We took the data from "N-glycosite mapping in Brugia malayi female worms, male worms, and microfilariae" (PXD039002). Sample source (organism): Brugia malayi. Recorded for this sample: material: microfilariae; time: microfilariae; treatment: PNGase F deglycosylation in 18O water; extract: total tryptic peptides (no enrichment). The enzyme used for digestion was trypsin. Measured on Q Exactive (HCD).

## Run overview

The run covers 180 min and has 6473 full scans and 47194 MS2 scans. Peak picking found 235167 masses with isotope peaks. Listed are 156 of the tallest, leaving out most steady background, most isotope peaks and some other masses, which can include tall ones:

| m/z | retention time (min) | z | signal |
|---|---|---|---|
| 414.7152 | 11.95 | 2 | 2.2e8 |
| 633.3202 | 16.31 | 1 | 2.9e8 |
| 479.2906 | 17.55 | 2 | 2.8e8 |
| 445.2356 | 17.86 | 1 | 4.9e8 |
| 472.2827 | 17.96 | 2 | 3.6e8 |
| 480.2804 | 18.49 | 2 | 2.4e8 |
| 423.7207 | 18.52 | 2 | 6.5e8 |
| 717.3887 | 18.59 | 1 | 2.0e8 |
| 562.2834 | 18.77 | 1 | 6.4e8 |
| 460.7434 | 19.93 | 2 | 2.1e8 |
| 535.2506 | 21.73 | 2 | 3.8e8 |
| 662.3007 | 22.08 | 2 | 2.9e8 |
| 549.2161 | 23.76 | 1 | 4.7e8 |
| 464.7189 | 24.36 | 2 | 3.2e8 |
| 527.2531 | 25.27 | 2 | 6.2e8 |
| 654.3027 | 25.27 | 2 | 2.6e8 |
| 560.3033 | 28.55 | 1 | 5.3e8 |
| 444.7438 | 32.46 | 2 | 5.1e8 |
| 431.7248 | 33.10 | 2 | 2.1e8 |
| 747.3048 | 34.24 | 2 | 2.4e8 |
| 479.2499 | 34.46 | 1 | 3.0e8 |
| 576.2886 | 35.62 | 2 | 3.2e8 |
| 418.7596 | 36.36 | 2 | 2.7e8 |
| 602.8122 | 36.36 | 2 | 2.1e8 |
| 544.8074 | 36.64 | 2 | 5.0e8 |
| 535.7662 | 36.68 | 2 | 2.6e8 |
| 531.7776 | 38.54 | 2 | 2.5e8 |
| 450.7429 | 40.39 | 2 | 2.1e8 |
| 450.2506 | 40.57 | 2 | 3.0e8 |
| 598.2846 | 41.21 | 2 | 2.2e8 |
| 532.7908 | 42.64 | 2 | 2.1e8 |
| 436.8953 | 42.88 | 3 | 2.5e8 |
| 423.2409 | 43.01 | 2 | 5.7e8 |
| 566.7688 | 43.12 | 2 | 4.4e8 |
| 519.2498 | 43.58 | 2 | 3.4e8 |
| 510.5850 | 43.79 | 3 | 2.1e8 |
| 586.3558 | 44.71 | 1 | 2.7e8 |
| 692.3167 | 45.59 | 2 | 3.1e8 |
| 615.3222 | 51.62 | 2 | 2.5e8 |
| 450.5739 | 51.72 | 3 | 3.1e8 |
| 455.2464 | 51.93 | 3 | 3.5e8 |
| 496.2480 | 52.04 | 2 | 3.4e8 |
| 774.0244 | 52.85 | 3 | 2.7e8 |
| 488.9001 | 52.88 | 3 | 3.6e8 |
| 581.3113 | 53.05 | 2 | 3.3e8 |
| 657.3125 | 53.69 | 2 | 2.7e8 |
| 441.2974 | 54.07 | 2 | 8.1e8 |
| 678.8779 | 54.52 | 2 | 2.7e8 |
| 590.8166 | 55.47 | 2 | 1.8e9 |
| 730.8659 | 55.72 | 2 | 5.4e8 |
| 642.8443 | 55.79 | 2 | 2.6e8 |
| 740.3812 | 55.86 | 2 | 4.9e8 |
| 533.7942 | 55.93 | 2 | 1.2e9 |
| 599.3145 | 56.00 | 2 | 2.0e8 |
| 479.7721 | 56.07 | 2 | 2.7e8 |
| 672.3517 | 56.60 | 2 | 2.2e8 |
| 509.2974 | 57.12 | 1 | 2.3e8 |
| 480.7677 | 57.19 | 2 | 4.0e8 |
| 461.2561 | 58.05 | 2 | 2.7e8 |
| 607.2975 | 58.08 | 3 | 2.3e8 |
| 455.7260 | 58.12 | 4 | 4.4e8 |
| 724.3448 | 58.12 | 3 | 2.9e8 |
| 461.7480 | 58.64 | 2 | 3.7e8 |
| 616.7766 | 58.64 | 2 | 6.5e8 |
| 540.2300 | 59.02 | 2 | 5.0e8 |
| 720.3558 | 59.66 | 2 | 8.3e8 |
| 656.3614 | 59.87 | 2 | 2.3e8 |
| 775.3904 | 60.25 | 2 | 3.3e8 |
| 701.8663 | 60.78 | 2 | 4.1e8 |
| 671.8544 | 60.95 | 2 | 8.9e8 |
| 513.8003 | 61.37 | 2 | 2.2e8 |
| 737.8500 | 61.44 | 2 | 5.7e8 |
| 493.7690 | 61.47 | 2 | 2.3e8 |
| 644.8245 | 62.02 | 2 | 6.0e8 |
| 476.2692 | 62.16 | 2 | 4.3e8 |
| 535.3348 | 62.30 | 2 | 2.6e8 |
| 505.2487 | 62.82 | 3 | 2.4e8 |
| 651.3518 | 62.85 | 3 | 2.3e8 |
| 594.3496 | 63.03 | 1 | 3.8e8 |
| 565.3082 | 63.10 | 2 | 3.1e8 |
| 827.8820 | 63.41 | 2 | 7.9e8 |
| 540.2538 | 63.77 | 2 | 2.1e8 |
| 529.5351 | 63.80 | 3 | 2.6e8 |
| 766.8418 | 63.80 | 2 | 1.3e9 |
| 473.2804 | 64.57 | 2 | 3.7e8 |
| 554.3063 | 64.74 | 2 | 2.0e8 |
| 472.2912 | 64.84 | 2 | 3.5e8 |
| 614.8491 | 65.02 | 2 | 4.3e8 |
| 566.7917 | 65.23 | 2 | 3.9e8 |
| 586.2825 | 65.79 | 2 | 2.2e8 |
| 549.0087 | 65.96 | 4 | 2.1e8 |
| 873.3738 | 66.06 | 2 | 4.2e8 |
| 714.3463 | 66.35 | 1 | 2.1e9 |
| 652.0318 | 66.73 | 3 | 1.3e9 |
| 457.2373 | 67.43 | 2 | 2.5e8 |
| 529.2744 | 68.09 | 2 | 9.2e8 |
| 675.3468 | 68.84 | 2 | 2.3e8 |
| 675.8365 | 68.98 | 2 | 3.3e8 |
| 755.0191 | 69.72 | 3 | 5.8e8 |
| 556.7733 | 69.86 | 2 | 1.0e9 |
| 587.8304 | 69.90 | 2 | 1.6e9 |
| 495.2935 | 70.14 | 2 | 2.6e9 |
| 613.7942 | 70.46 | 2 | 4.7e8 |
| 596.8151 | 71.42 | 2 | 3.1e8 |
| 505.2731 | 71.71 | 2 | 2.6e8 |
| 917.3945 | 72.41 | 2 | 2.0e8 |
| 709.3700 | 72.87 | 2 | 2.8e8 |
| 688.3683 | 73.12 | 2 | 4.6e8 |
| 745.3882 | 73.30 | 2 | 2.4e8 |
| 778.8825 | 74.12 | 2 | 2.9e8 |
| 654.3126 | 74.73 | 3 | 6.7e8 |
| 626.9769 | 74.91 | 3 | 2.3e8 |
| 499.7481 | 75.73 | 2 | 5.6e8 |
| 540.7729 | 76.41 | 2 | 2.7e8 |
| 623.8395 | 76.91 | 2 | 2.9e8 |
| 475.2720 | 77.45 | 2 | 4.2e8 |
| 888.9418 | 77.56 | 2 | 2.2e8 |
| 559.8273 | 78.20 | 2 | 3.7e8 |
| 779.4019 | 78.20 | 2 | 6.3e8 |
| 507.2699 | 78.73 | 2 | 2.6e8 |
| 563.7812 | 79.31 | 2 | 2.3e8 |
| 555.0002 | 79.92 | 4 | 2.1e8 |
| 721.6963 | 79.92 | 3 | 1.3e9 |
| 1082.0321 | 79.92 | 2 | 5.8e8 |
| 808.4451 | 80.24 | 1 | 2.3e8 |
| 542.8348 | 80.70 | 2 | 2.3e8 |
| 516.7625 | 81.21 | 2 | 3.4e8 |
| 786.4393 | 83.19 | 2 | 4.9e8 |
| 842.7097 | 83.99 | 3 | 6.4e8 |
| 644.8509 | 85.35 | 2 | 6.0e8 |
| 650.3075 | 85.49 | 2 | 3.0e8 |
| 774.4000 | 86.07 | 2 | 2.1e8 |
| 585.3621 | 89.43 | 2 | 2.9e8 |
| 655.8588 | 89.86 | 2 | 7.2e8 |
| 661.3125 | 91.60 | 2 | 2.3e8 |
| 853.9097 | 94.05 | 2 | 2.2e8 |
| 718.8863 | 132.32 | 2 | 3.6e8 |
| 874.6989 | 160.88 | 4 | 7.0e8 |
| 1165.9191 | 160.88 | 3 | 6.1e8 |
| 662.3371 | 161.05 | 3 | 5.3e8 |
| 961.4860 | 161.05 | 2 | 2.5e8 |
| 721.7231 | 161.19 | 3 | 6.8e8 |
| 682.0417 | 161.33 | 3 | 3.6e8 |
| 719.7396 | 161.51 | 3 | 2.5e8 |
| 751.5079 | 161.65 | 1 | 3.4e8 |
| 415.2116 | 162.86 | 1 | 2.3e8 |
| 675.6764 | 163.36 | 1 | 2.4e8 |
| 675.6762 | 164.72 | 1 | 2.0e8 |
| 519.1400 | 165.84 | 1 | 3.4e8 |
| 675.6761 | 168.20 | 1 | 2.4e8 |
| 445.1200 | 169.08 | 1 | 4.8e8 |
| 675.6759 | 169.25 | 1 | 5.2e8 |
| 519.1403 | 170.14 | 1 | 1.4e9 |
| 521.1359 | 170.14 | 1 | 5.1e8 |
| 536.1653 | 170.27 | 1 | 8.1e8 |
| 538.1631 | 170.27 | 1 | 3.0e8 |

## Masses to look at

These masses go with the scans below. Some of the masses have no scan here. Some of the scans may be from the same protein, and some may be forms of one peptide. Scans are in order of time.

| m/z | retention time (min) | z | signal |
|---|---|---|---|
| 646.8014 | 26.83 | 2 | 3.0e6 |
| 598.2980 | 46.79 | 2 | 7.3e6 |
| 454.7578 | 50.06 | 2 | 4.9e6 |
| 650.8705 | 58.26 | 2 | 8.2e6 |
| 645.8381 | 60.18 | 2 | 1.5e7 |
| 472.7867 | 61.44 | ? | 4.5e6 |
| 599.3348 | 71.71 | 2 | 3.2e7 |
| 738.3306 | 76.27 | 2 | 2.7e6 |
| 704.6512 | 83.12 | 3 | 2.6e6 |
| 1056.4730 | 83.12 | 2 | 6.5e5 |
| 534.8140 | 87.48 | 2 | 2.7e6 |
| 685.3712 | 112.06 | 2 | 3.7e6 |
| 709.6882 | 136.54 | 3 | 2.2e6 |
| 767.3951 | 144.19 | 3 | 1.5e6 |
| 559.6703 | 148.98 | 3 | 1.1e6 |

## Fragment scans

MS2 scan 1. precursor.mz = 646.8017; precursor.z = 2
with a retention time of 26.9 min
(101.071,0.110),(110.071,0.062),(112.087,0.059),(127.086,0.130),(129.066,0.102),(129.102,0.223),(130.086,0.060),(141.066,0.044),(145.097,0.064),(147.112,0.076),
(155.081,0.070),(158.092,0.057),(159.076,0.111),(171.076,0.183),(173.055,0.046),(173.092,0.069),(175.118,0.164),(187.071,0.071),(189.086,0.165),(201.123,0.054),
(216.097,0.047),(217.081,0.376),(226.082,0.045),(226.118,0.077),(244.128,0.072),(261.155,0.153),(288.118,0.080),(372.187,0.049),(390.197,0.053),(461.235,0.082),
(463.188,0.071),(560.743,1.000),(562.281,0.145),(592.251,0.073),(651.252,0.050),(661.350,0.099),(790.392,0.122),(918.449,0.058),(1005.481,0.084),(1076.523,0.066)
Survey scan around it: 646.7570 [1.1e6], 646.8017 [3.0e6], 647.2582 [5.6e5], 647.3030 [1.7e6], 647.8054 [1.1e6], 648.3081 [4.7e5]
Top candidate: TDASQEVTAENK, probability 99%
Peak annotations:
(101.071,0.110) imm Q,(110.071,0.062) none,(112.087,0.059) none,(127.086,0.130) none,(129.066,0.102) none,(129.102,0.223) y(1)-H2O,(130.086,0.060) y(1)-NH3,(141.066,0.044) none,(145.097,0.064) none,(147.112,0.076) y(1),
(155.081,0.070) none,(158.092,0.057) none,(159.076,0.111) none,(171.076,0.183) none,(173.055,0.046) none,(173.092,0.069) none,(175.118,0.164) none,(187.071,0.071) none,(189.086,0.165) a(2),(201.123,0.054) none,
(216.097,0.047) none,(217.081,0.376) b(2),(226.082,0.045) none,(226.118,0.077) none,(244.128,0.072) y(2)-NH3,(261.155,0.153) y(2),(288.118,0.080) b(3),(372.187,0.049) y(3)-H2O,(390.197,0.053) y(3),(461.235,0.082) y(4),
(463.188,0.071) none,(560.743,1.000) none,(562.281,0.145) y(5),(592.251,0.073) none,(651.252,0.050) none,(661.350,0.099) y(6),(790.392,0.122) y(7),(918.449,0.058) y(8),(1005.481,0.084) y(9),(1076.523,0.066) y(10)

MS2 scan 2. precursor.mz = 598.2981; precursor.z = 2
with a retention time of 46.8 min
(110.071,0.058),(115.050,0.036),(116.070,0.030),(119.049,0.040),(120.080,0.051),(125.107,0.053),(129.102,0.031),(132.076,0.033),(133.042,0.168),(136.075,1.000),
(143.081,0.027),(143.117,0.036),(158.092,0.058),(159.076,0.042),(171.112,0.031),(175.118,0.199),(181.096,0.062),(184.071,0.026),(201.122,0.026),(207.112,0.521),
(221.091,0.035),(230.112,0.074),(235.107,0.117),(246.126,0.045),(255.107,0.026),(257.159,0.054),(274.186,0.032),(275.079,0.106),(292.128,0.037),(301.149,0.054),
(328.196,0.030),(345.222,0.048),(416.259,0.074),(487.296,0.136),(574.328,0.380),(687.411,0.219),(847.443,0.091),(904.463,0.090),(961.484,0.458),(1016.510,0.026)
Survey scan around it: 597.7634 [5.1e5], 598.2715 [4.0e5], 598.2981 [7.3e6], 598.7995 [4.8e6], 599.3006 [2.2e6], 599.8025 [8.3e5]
Top candidate: AYGGC(+57.02)LSAAAVR, probability 99%
Peak annotations:
(110.071,0.058) none,(115.050,0.036) int(GG),(116.070,0.030) none,(119.049,0.040) none,(120.080,0.051) none,(125.107,0.053) none,(129.102,0.031) none,(132.076,0.033) none,(133.042,0.168) imm C(cam),(136.075,1.000) imm Y,
(143.081,0.027) int(AA),(143.117,0.036) int(AV-CO),(158.092,0.058) y(1)-NH3,(159.076,0.042) int(SA),(171.112,0.031) int(AV),(175.118,0.199) y(1),(181.096,0.062) none,(184.071,0.026) none,(201.122,0.026) int(LS),(207.112,0.521) a(2),
(221.091,0.035) int(YG),(230.112,0.074) int(SAA),(235.107,0.117) b(2),(246.126,0.045) none,(255.107,0.026) none,(257.159,0.054) y(2)-NH3,(274.186,0.032) y(2),(275.079,0.106) int(GGC(+57.02)),(292.128,0.037) b(3),(301.149,0.054) int(SAAA),
(328.196,0.030) y(3)-NH3,(345.222,0.048) y(3),(416.259,0.074) y(4),(487.296,0.136) y(5),(574.328,0.380) y(6),(687.411,0.219) y(7),(847.443,0.091) y(8),(904.463,0.090) y(9),(961.484,0.458) y(10),(1016.510,0.026) none

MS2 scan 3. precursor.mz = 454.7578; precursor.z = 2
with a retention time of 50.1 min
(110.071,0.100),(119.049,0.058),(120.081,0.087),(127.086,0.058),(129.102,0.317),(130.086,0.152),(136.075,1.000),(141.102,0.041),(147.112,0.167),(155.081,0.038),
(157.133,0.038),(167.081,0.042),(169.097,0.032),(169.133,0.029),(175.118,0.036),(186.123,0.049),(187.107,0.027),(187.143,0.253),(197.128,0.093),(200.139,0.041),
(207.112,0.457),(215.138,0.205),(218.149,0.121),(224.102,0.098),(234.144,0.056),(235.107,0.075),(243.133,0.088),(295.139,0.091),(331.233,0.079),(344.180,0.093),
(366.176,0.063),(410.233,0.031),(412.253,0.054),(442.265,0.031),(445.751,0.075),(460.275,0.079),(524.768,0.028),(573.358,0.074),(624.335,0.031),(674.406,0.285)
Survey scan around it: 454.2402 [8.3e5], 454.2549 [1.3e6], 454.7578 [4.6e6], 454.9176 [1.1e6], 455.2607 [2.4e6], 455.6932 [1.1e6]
Top candidate: AYTIELAK, probability 98%
Peak annotations:
(110.071,0.100) none,(119.049,0.058) none,(120.081,0.087) none,(127.086,0.058) none,(129.102,0.317) y(1)-H2O,(130.086,0.152) y(1)-NH3,(136.075,1.000) imm Y,(141.102,0.041) none,(147.112,0.167) y(1),(155.081,0.038) none,
(157.133,0.038) none,(167.081,0.042) none,(169.097,0.032) none,(169.133,0.029) none,(175.118,0.036) none,(186.123,0.049) none,(187.107,0.027) none,(187.143,0.253) int(TI-CO),(197.128,0.093) int(TI-H2O),(200.139,0.041) y(2)-H2O,
(207.112,0.457) a(2),(215.138,0.205) int(TI),(218.149,0.121) y(2),(224.102,0.098) none,(234.144,0.056) none,(235.107,0.075) b(2),(243.133,0.088) int(IE),(295.139,0.091) none,(331.233,0.079) y(3),(344.180,0.093) int(TIE),
(366.176,0.063) none,(410.233,0.031) y(7)-H2O²⁺,(412.253,0.054) none,(442.265,0.031) y(4)-H2O,(445.751,0.075) parent-H2O²⁺,(460.275,0.079) y(4),(524.768,0.028) none,(573.358,0.074) y(5),(624.335,0.031) none,(674.406,0.285) y(6)

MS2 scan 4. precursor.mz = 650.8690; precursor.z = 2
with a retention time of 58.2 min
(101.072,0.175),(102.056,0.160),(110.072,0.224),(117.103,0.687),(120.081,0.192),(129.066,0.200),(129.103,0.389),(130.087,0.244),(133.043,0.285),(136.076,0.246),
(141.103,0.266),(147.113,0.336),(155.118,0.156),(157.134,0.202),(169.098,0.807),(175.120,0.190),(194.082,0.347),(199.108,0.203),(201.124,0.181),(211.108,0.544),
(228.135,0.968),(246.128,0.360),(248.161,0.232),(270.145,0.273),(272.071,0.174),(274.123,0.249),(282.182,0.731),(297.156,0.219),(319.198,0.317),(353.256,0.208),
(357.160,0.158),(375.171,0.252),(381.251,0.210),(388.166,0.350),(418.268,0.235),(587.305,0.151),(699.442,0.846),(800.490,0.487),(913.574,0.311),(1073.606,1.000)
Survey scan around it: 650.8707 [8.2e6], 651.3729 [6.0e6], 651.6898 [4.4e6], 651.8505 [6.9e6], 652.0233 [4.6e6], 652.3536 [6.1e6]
Top candidate: VQC(+57.02)LTPALVATK, probability 99%
Peak annotations:
(101.072,0.175) imm Q,(102.056,0.160) none,(110.072,0.224) none,(117.103,0.687) none,(120.081,0.192) none,(129.066,0.200) none,(129.103,0.389) y(1)-H2O,(130.087,0.244) y(1)-NH3,(133.043,0.285) imm C(cam),(136.076,0.246) none,
(141.103,0.266) int(PA-CO),(147.113,0.336) y(1),(155.118,0.156) none,(157.134,0.202) none,(169.098,0.807) int(PA),(175.120,0.190) none,(194.082,0.347) none,(199.108,0.203) int(TP),(201.124,0.181) none,(211.108,0.544) b(2)-NH3,
(228.135,0.968) b(2),(246.128,0.360) int(C(+57.02)L-CO),(248.161,0.232) y(2),(270.145,0.273) int(TPA),(272.071,0.174) none,(274.123,0.249) int(C(+57.02)L),(282.182,0.731) int(PAL),(297.156,0.219) none,(319.198,0.317) y(3),(353.256,0.208) none,
(357.160,0.158) int(C(+57.02)LT-H2O),(375.171,0.252) int(C(+57.02)LT),(381.251,0.210) int(PALV),(388.166,0.350) b(3),(418.268,0.235) y(4),(587.305,0.151) none,(699.442,0.846) y(7),(800.490,0.487) y(8),(913.574,0.311) y(9),(1073.606,1.000) y(10)

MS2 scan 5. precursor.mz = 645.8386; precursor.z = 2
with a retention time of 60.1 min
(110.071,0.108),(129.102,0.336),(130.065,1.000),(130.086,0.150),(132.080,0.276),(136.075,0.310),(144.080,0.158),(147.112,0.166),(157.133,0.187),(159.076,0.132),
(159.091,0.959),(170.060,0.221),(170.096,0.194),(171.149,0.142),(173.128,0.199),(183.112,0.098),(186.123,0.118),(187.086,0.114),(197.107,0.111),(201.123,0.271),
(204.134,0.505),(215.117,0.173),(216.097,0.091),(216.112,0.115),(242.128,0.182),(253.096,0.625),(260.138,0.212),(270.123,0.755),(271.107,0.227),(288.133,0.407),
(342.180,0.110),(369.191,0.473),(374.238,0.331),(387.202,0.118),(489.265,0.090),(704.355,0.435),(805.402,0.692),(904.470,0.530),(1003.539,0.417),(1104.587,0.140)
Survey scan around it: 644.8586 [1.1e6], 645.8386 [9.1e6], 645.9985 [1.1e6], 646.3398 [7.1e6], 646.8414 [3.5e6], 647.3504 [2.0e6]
Top candidate: WTVVTGGTDGIGK, probability 99%
Peak annotations:
(110.071,0.108) none,(129.102,0.336) y(1)-H2O,(130.065,1.000) none,(130.086,0.150) y(1)-NH3,(132.080,0.276) none,(136.075,0.310) none,(144.080,0.158) none,(147.112,0.166) y(1),(157.133,0.187) none,(159.076,0.132) int(TG),
(159.091,0.959) imm W,(170.060,0.221) none,(170.096,0.194) none,(171.149,0.142) none,(173.128,0.199) int(TV-CO),(183.112,0.098) int(TV-H2O),(186.123,0.118) y(2)-H2O,(187.086,0.114) none,(197.107,0.111) none,(201.123,0.271) int(TV),
(204.134,0.505) y(2),(215.117,0.173) none,(216.097,0.091) int(TGG),(216.112,0.115) none,(242.128,0.182) none,(253.096,0.625) none,(260.138,0.212) a(2),(270.123,0.755) b(2)-H2O,(271.107,0.227) none,(288.133,0.407) b(2),
(342.180,0.110) none,(369.191,0.473) b(3)-H2O,(374.238,0.331) y(4),(387.202,0.118) b(3),(489.265,0.090) y(5),(704.355,0.435) y(8),(805.402,0.692) y(9),(904.470,0.530) y(10),(1003.539,0.417) y(11),(1104.587,0.140) y(12)

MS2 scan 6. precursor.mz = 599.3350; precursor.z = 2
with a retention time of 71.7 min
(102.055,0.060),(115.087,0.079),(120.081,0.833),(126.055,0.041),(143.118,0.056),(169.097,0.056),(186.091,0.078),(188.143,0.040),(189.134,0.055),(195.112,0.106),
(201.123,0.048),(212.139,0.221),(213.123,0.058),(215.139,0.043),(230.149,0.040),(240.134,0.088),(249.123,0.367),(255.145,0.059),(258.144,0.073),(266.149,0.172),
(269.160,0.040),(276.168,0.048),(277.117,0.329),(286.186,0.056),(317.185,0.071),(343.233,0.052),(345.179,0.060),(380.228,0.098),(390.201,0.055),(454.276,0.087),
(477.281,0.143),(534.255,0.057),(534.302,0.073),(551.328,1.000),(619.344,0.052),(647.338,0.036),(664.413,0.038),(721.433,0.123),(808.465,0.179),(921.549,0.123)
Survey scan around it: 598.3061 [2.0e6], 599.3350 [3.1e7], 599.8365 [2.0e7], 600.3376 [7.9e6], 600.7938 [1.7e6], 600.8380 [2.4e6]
Top candidate: no reliable match

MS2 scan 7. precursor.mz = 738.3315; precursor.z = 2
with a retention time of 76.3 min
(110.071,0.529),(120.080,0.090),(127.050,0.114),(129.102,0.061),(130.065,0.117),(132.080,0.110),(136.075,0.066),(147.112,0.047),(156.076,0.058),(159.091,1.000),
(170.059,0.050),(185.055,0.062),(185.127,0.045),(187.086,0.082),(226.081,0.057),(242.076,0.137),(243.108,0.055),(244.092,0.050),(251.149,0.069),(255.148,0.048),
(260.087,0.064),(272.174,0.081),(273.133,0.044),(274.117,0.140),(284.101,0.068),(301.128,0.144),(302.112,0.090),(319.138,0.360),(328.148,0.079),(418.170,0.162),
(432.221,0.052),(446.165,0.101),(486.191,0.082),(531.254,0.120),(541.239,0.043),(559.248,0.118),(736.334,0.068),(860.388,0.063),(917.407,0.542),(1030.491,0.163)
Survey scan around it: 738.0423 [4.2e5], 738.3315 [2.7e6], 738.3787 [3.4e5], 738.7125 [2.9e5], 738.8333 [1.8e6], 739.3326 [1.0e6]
Top candidate: GSDWLGDQNAIHY, probability 99%
Peak annotations:
(110.071,0.529) imm H,(120.080,0.090) none,(127.050,0.114) b(2)-H2O,(129.102,0.061) none,(130.065,0.117) none,(132.080,0.110) none,(136.075,0.066) imm Y,(147.112,0.047) none,(156.076,0.058) none,(159.091,1.000) imm W,
(170.059,0.050) none,(185.055,0.062) none,(185.127,0.045) int(AI),(187.086,0.082) none,(226.081,0.057) none,(242.076,0.137) b(3)-H2O,(243.108,0.055) int(QN),(244.092,0.050) int(DQ),(251.149,0.069) int(IH),(255.148,0.048) none,
(260.087,0.064) b(3),(272.174,0.081) none,(273.133,0.044) none,(274.117,0.140) int(DW-CO),(284.101,0.068) none,(301.128,0.144) y(2)-H2O,(302.112,0.090) int(DW),(319.138,0.360) y(2),(328.148,0.079) none,(418.170,0.162) a(4),
(432.221,0.052) y(3),(446.165,0.101) b(4),(486.191,0.082) none,(531.254,0.120) a(5),(541.239,0.043) b(5)-H2O,(559.248,0.118) b(5),(736.334,0.068) none,(860.388,0.063) y(7),(917.407,0.542) y(8),(1030.491,0.163) y(9)

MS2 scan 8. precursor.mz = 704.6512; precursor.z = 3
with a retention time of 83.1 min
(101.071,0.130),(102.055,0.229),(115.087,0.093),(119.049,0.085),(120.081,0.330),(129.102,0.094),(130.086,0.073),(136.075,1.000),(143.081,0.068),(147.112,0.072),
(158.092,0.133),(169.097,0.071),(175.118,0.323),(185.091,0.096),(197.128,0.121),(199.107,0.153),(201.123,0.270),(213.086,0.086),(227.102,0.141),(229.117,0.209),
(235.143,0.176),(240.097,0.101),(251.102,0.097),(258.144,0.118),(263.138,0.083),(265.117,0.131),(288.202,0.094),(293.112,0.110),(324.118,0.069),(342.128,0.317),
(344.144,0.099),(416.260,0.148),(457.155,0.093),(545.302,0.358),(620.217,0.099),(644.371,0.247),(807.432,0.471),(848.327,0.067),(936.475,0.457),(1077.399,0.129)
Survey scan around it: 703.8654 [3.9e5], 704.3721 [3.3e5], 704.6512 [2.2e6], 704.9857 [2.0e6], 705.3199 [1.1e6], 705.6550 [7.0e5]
Top candidate: VEDPEDYDNVEYVEQLR, probability 99%
Peak annotations:
(101.071,0.130) imm Q,(102.055,0.229) imm E,(115.087,0.093) none,(119.049,0.085) none,(120.081,0.330) none,(129.102,0.094) none,(130.086,0.073) none,(136.075,1.000) imm Y,(143.081,0.068) none,(147.112,0.072) none,
(158.092,0.133) y(1)-NH3,(169.097,0.071) none,(175.118,0.323) y(1),(185.091,0.096) int(DP-CO),(197.128,0.121) none,(199.107,0.153) int(PE-CO),(201.123,0.270) a(2),(213.086,0.086) int(DP),(227.102,0.141) int(PE),(229.117,0.209) b(2),
(235.143,0.176) int(YV-CO),(240.097,0.101) none,(251.102,0.097) none,(258.144,0.118) none,(263.138,0.083) int(YV),(265.117,0.131) int(EY-CO),(288.202,0.094) y(2),(293.112,0.110) int(EY),(324.118,0.069) int(EDP-H2O),(342.128,0.317) int(EDP),
(344.144,0.099) b(3),(416.260,0.148) y(3),(457.155,0.093) int(DPED),(545.302,0.358) y(4),(620.217,0.099) int(PEDYD),(644.371,0.247) y(5),(807.432,0.471) y(6),(848.327,0.067) b(7),(936.475,0.457) y(7),(1077.399,0.129) b(9)

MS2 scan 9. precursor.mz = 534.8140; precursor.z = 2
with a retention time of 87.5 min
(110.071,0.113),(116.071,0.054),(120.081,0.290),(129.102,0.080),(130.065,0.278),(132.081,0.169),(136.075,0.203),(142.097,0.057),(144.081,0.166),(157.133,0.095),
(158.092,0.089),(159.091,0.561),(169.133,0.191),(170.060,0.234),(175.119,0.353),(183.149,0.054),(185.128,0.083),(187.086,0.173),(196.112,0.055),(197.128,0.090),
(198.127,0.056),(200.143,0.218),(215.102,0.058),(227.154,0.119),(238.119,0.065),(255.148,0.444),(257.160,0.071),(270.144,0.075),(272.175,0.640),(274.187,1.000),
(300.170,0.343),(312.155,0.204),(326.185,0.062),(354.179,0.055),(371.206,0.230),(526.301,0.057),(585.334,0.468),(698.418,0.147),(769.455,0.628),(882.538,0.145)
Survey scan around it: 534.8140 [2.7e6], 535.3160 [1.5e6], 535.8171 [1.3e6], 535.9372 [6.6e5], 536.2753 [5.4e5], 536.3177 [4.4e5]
Top candidate: WLALPVDVR, probability 99%
Peak annotations:
(110.071,0.113) none,(116.071,0.054) none,(120.081,0.290) none,(129.102,0.080) none,(130.065,0.278) none,(132.081,0.169) none,(136.075,0.203) none,(142.097,0.057) none,(144.081,0.166) none,(157.133,0.095) int(LA-CO),
(158.092,0.089) y(1)-NH3,(159.091,0.561) imm W,(169.133,0.191) int(PV-CO),(170.060,0.234) none,(175.119,0.353) y(1),(183.149,0.054) none,(185.128,0.083) int(LA),(187.086,0.173) none,(196.112,0.055) none,(197.128,0.090) int(PV),
(198.127,0.056) none,(200.143,0.218) none,(215.102,0.058) int(VD),(227.154,0.119) none,(238.119,0.065) none,(255.148,0.444) none,(257.160,0.071) y(2)-NH3,(270.144,0.075) none,(272.175,0.640) a(2),(274.187,1.000) y(2),
(300.170,0.343) b(2),(312.155,0.204) int(PVD),(326.185,0.062) none,(354.179,0.055) none,(371.206,0.230) b(3),(526.301,0.057) parent-NH3²⁺,(585.334,0.468) y(5),(698.418,0.147) y(6),(769.455,0.628) y(7),(882.538,0.145) y(8)

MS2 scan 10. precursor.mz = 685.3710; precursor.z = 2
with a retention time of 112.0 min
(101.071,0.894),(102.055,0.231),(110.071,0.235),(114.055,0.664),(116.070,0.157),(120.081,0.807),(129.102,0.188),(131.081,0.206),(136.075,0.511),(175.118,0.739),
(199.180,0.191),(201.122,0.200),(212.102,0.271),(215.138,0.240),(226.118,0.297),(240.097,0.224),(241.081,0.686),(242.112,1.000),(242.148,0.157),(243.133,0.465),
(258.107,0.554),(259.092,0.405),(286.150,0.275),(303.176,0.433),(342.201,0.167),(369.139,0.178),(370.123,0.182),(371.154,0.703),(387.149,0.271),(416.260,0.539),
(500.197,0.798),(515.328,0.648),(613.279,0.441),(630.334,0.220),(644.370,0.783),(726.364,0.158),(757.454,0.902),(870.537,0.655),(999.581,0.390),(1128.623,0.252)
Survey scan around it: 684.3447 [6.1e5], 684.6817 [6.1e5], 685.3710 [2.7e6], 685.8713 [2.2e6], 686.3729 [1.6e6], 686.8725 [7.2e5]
Top candidate: (+42.01)-AQEELLEVLQR, probability 99%
Peak annotations:
(101.071,0.894) imm Q,(102.055,0.231) imm E,(110.071,0.235) none,(114.055,0.664) b(1),(116.070,0.157) none,(120.081,0.807) none,(129.102,0.188) none,(131.081,0.206) none,(136.075,0.511) none,(175.118,0.739) y(1),
(199.180,0.191) none,(201.122,0.200) none,(212.102,0.271) none,(215.138,0.240) int(EL-CO),(226.118,0.297) none,(240.097,0.224) int(QE-H2O),(241.081,0.686) int(EE-H2O),(242.112,1.000) b(2),(242.148,0.157) int(LQ),(243.133,0.465) int(EL),
(258.107,0.554) int(QE),(259.092,0.405) int(EE),(286.150,0.275) y(2)-NH3,(303.176,0.433) y(2),(342.201,0.167) int(LEV),(369.139,0.178) int(QEE-H2O),(370.123,0.182) none,(371.154,0.703) b(3),(387.149,0.271) int(QEE),(416.260,0.539) y(3),
(500.197,0.798) b(4),(515.328,0.648) y(4),(613.279,0.441) b(5),(630.334,0.220) none,(644.370,0.783) y(5),(726.364,0.158) b(6),(757.454,0.902) y(6),(870.537,0.655) y(7),(999.581,0.390) y(8),(1128.623,0.252) y(9)

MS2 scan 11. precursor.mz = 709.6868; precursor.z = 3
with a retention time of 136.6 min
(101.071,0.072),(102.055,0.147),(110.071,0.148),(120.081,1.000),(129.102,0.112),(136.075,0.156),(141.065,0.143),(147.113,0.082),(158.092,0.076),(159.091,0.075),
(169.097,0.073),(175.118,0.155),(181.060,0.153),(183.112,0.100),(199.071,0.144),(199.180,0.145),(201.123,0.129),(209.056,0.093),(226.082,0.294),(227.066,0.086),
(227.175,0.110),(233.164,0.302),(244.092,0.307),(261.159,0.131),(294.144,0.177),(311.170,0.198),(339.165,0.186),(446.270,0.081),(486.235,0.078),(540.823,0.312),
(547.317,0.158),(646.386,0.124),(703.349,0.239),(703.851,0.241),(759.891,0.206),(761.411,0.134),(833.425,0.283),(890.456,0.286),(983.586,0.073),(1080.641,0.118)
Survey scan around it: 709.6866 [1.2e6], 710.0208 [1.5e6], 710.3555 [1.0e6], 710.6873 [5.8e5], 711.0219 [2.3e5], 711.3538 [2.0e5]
Top candidate: no confident match

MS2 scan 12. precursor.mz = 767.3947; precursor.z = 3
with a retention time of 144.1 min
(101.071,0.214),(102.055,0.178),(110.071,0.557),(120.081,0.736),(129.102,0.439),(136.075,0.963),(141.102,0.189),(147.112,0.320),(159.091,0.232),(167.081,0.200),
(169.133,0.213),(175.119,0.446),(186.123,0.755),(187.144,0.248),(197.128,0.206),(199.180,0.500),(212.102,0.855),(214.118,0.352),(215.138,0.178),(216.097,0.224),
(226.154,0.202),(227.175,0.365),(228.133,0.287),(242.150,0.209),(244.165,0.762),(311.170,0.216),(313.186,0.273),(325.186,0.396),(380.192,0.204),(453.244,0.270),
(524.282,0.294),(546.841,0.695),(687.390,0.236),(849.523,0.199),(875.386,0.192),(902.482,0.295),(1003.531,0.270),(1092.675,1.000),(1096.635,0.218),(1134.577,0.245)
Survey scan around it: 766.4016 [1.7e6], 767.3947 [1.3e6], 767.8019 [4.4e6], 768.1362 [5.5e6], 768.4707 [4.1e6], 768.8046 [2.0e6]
Top candidate: NVVLEHLEEAYTSQNWLVR, probability 90%
Peak annotations:
(101.071,0.214) imm Q,(102.055,0.178) imm E,(110.071,0.557) imm H,(120.081,0.736) none,(129.102,0.439) none,(136.075,0.963) imm Y,(141.102,0.189) none,(147.112,0.320) none,(159.091,0.232) imm W,(167.081,0.200) none,
(169.133,0.213) none,(175.119,0.446) y(1),(186.123,0.755) a(2),(187.144,0.248) none,(197.128,0.206) none,(199.180,0.500) none,(212.102,0.855) none,(214.118,0.352) b(2),(215.138,0.178) none,(216.097,0.224) none,
(226.154,0.202) none,(227.175,0.365) none,(228.133,0.287) none,(242.150,0.209) none,(244.165,0.762) none,(311.170,0.216) none,(313.186,0.273) b(3),(325.186,0.396) none,(380.192,0.204) int(LEH),(453.244,0.270) none,
(524.282,0.294) none,(546.841,0.695) none,(687.390,0.236) y(5),(849.523,0.199) none,(875.386,0.192) none,(902.482,0.295) y(7),(1003.531,0.270) y(8),(1092.675,1.000) none,(1096.635,0.218) none,(1134.577,0.245) b(10)

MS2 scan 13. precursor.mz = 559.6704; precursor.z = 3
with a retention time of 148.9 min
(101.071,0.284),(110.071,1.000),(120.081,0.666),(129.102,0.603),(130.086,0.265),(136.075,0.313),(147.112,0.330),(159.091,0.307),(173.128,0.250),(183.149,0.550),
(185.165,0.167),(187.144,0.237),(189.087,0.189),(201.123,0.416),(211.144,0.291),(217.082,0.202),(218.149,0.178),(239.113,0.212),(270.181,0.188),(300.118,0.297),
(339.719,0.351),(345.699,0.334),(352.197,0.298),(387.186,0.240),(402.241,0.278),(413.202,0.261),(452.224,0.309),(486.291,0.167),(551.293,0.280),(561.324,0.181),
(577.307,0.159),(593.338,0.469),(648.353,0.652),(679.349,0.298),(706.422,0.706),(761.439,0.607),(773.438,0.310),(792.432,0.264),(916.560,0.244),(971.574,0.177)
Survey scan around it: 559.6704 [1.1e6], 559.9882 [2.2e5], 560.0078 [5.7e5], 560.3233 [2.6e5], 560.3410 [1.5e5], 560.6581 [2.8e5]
Top candidate: GALTHLIPILSETLAK, probability 99%
Peak annotations:
(101.071,0.284) a(2),(110.071,1.000) imm H,(120.081,0.666) none,(129.102,0.603) y(1)-H2O,(130.086,0.265) y(1)-NH3,(136.075,0.313) none,(147.112,0.330) y(1),(159.091,0.307) none,(173.128,0.250) none,(183.149,0.550) int(IP-CO),
(185.165,0.167) none,(187.144,0.237) none,(189.087,0.189) int(SE-CO),(201.123,0.416) y(2)-NH3,(211.144,0.291) int(IP),(217.082,0.202) int(SE),(218.149,0.178) y(2),(239.113,0.212) int(TH),(270.181,0.188) none,(300.118,0.297) none,
(339.719,0.351) none,(345.699,0.334) none,(352.197,0.298) int(LTH),(387.186,0.240) none,(402.241,0.278) b(8)²⁺,(413.202,0.261) none,(452.224,0.309) none,(486.291,0.167) y(9)²⁺,(551.293,0.280) none,(561.324,0.181) y(5),
(577.307,0.159) none,(593.338,0.469) b(6),(648.353,0.652) y(6),(679.349,0.298) none,(706.422,0.706) b(7),(761.439,0.607) y(7),(773.438,0.310) none,(792.432,0.264) none,(916.560,0.244) b(9),(971.574,0.177) y(9)

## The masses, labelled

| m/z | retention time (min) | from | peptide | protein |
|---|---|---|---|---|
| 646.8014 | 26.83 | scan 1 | TDASQEVTAENK | bma-dhs-5 |
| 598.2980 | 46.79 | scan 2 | AYGGC(+57.02)LSAAAVR | Large ribosomal subunit protein eL34 (A0A8L7SZL8) |
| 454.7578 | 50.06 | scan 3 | AYTIELAK | bma-dhs-5 |
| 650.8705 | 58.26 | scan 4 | VQC(+57.02)LTPALVATK | bma-dhs-5 |
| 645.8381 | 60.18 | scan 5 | WTVVTGGTDGIGK | bma-dhs-5 |
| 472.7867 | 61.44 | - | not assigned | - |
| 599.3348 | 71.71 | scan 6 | not assigned | - |
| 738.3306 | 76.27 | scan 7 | GSDWLGDQNAIHY | Succinate dehydrogenase [ubiquinone] flavoprotein subunit, mitochondrial (A0A0H5S8R3) |
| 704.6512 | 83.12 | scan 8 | VEDPEDYDNVEYVEQLR | bma-imb-1 |
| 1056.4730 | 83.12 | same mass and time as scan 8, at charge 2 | VEDPEDYDNVEYVEQLR | bma-imb-1 |
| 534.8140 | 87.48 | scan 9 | WLALPVDVR | bma-imb-1 |
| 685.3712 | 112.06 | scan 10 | (+42.01)-AQEELLEVLQR | bma-imb-1 |
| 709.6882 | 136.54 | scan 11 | not assigned | - |
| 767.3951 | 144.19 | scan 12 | NVVLEHLEEAYTSQNWLVR | bma-stt-3 |
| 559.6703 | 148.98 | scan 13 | GALTHLIPILSETLAK | bma-imb-1 |

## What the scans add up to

- Scans 1, 3, 4 and 5: 4 peptides of Bm4472 (bma-dhs-5, A0A0I9R300). These scans cover residues 70-90, 240-251 and 320-331 of its 444 residues.
- Scans 8, 9, 10 and 13: 4 peptides of BMA-IMB-1 (bma-imb-1, A0A0I9R3H1). These scans cover residues 2-12, 83-91, 319-334 and 754-770 of its 884 residues.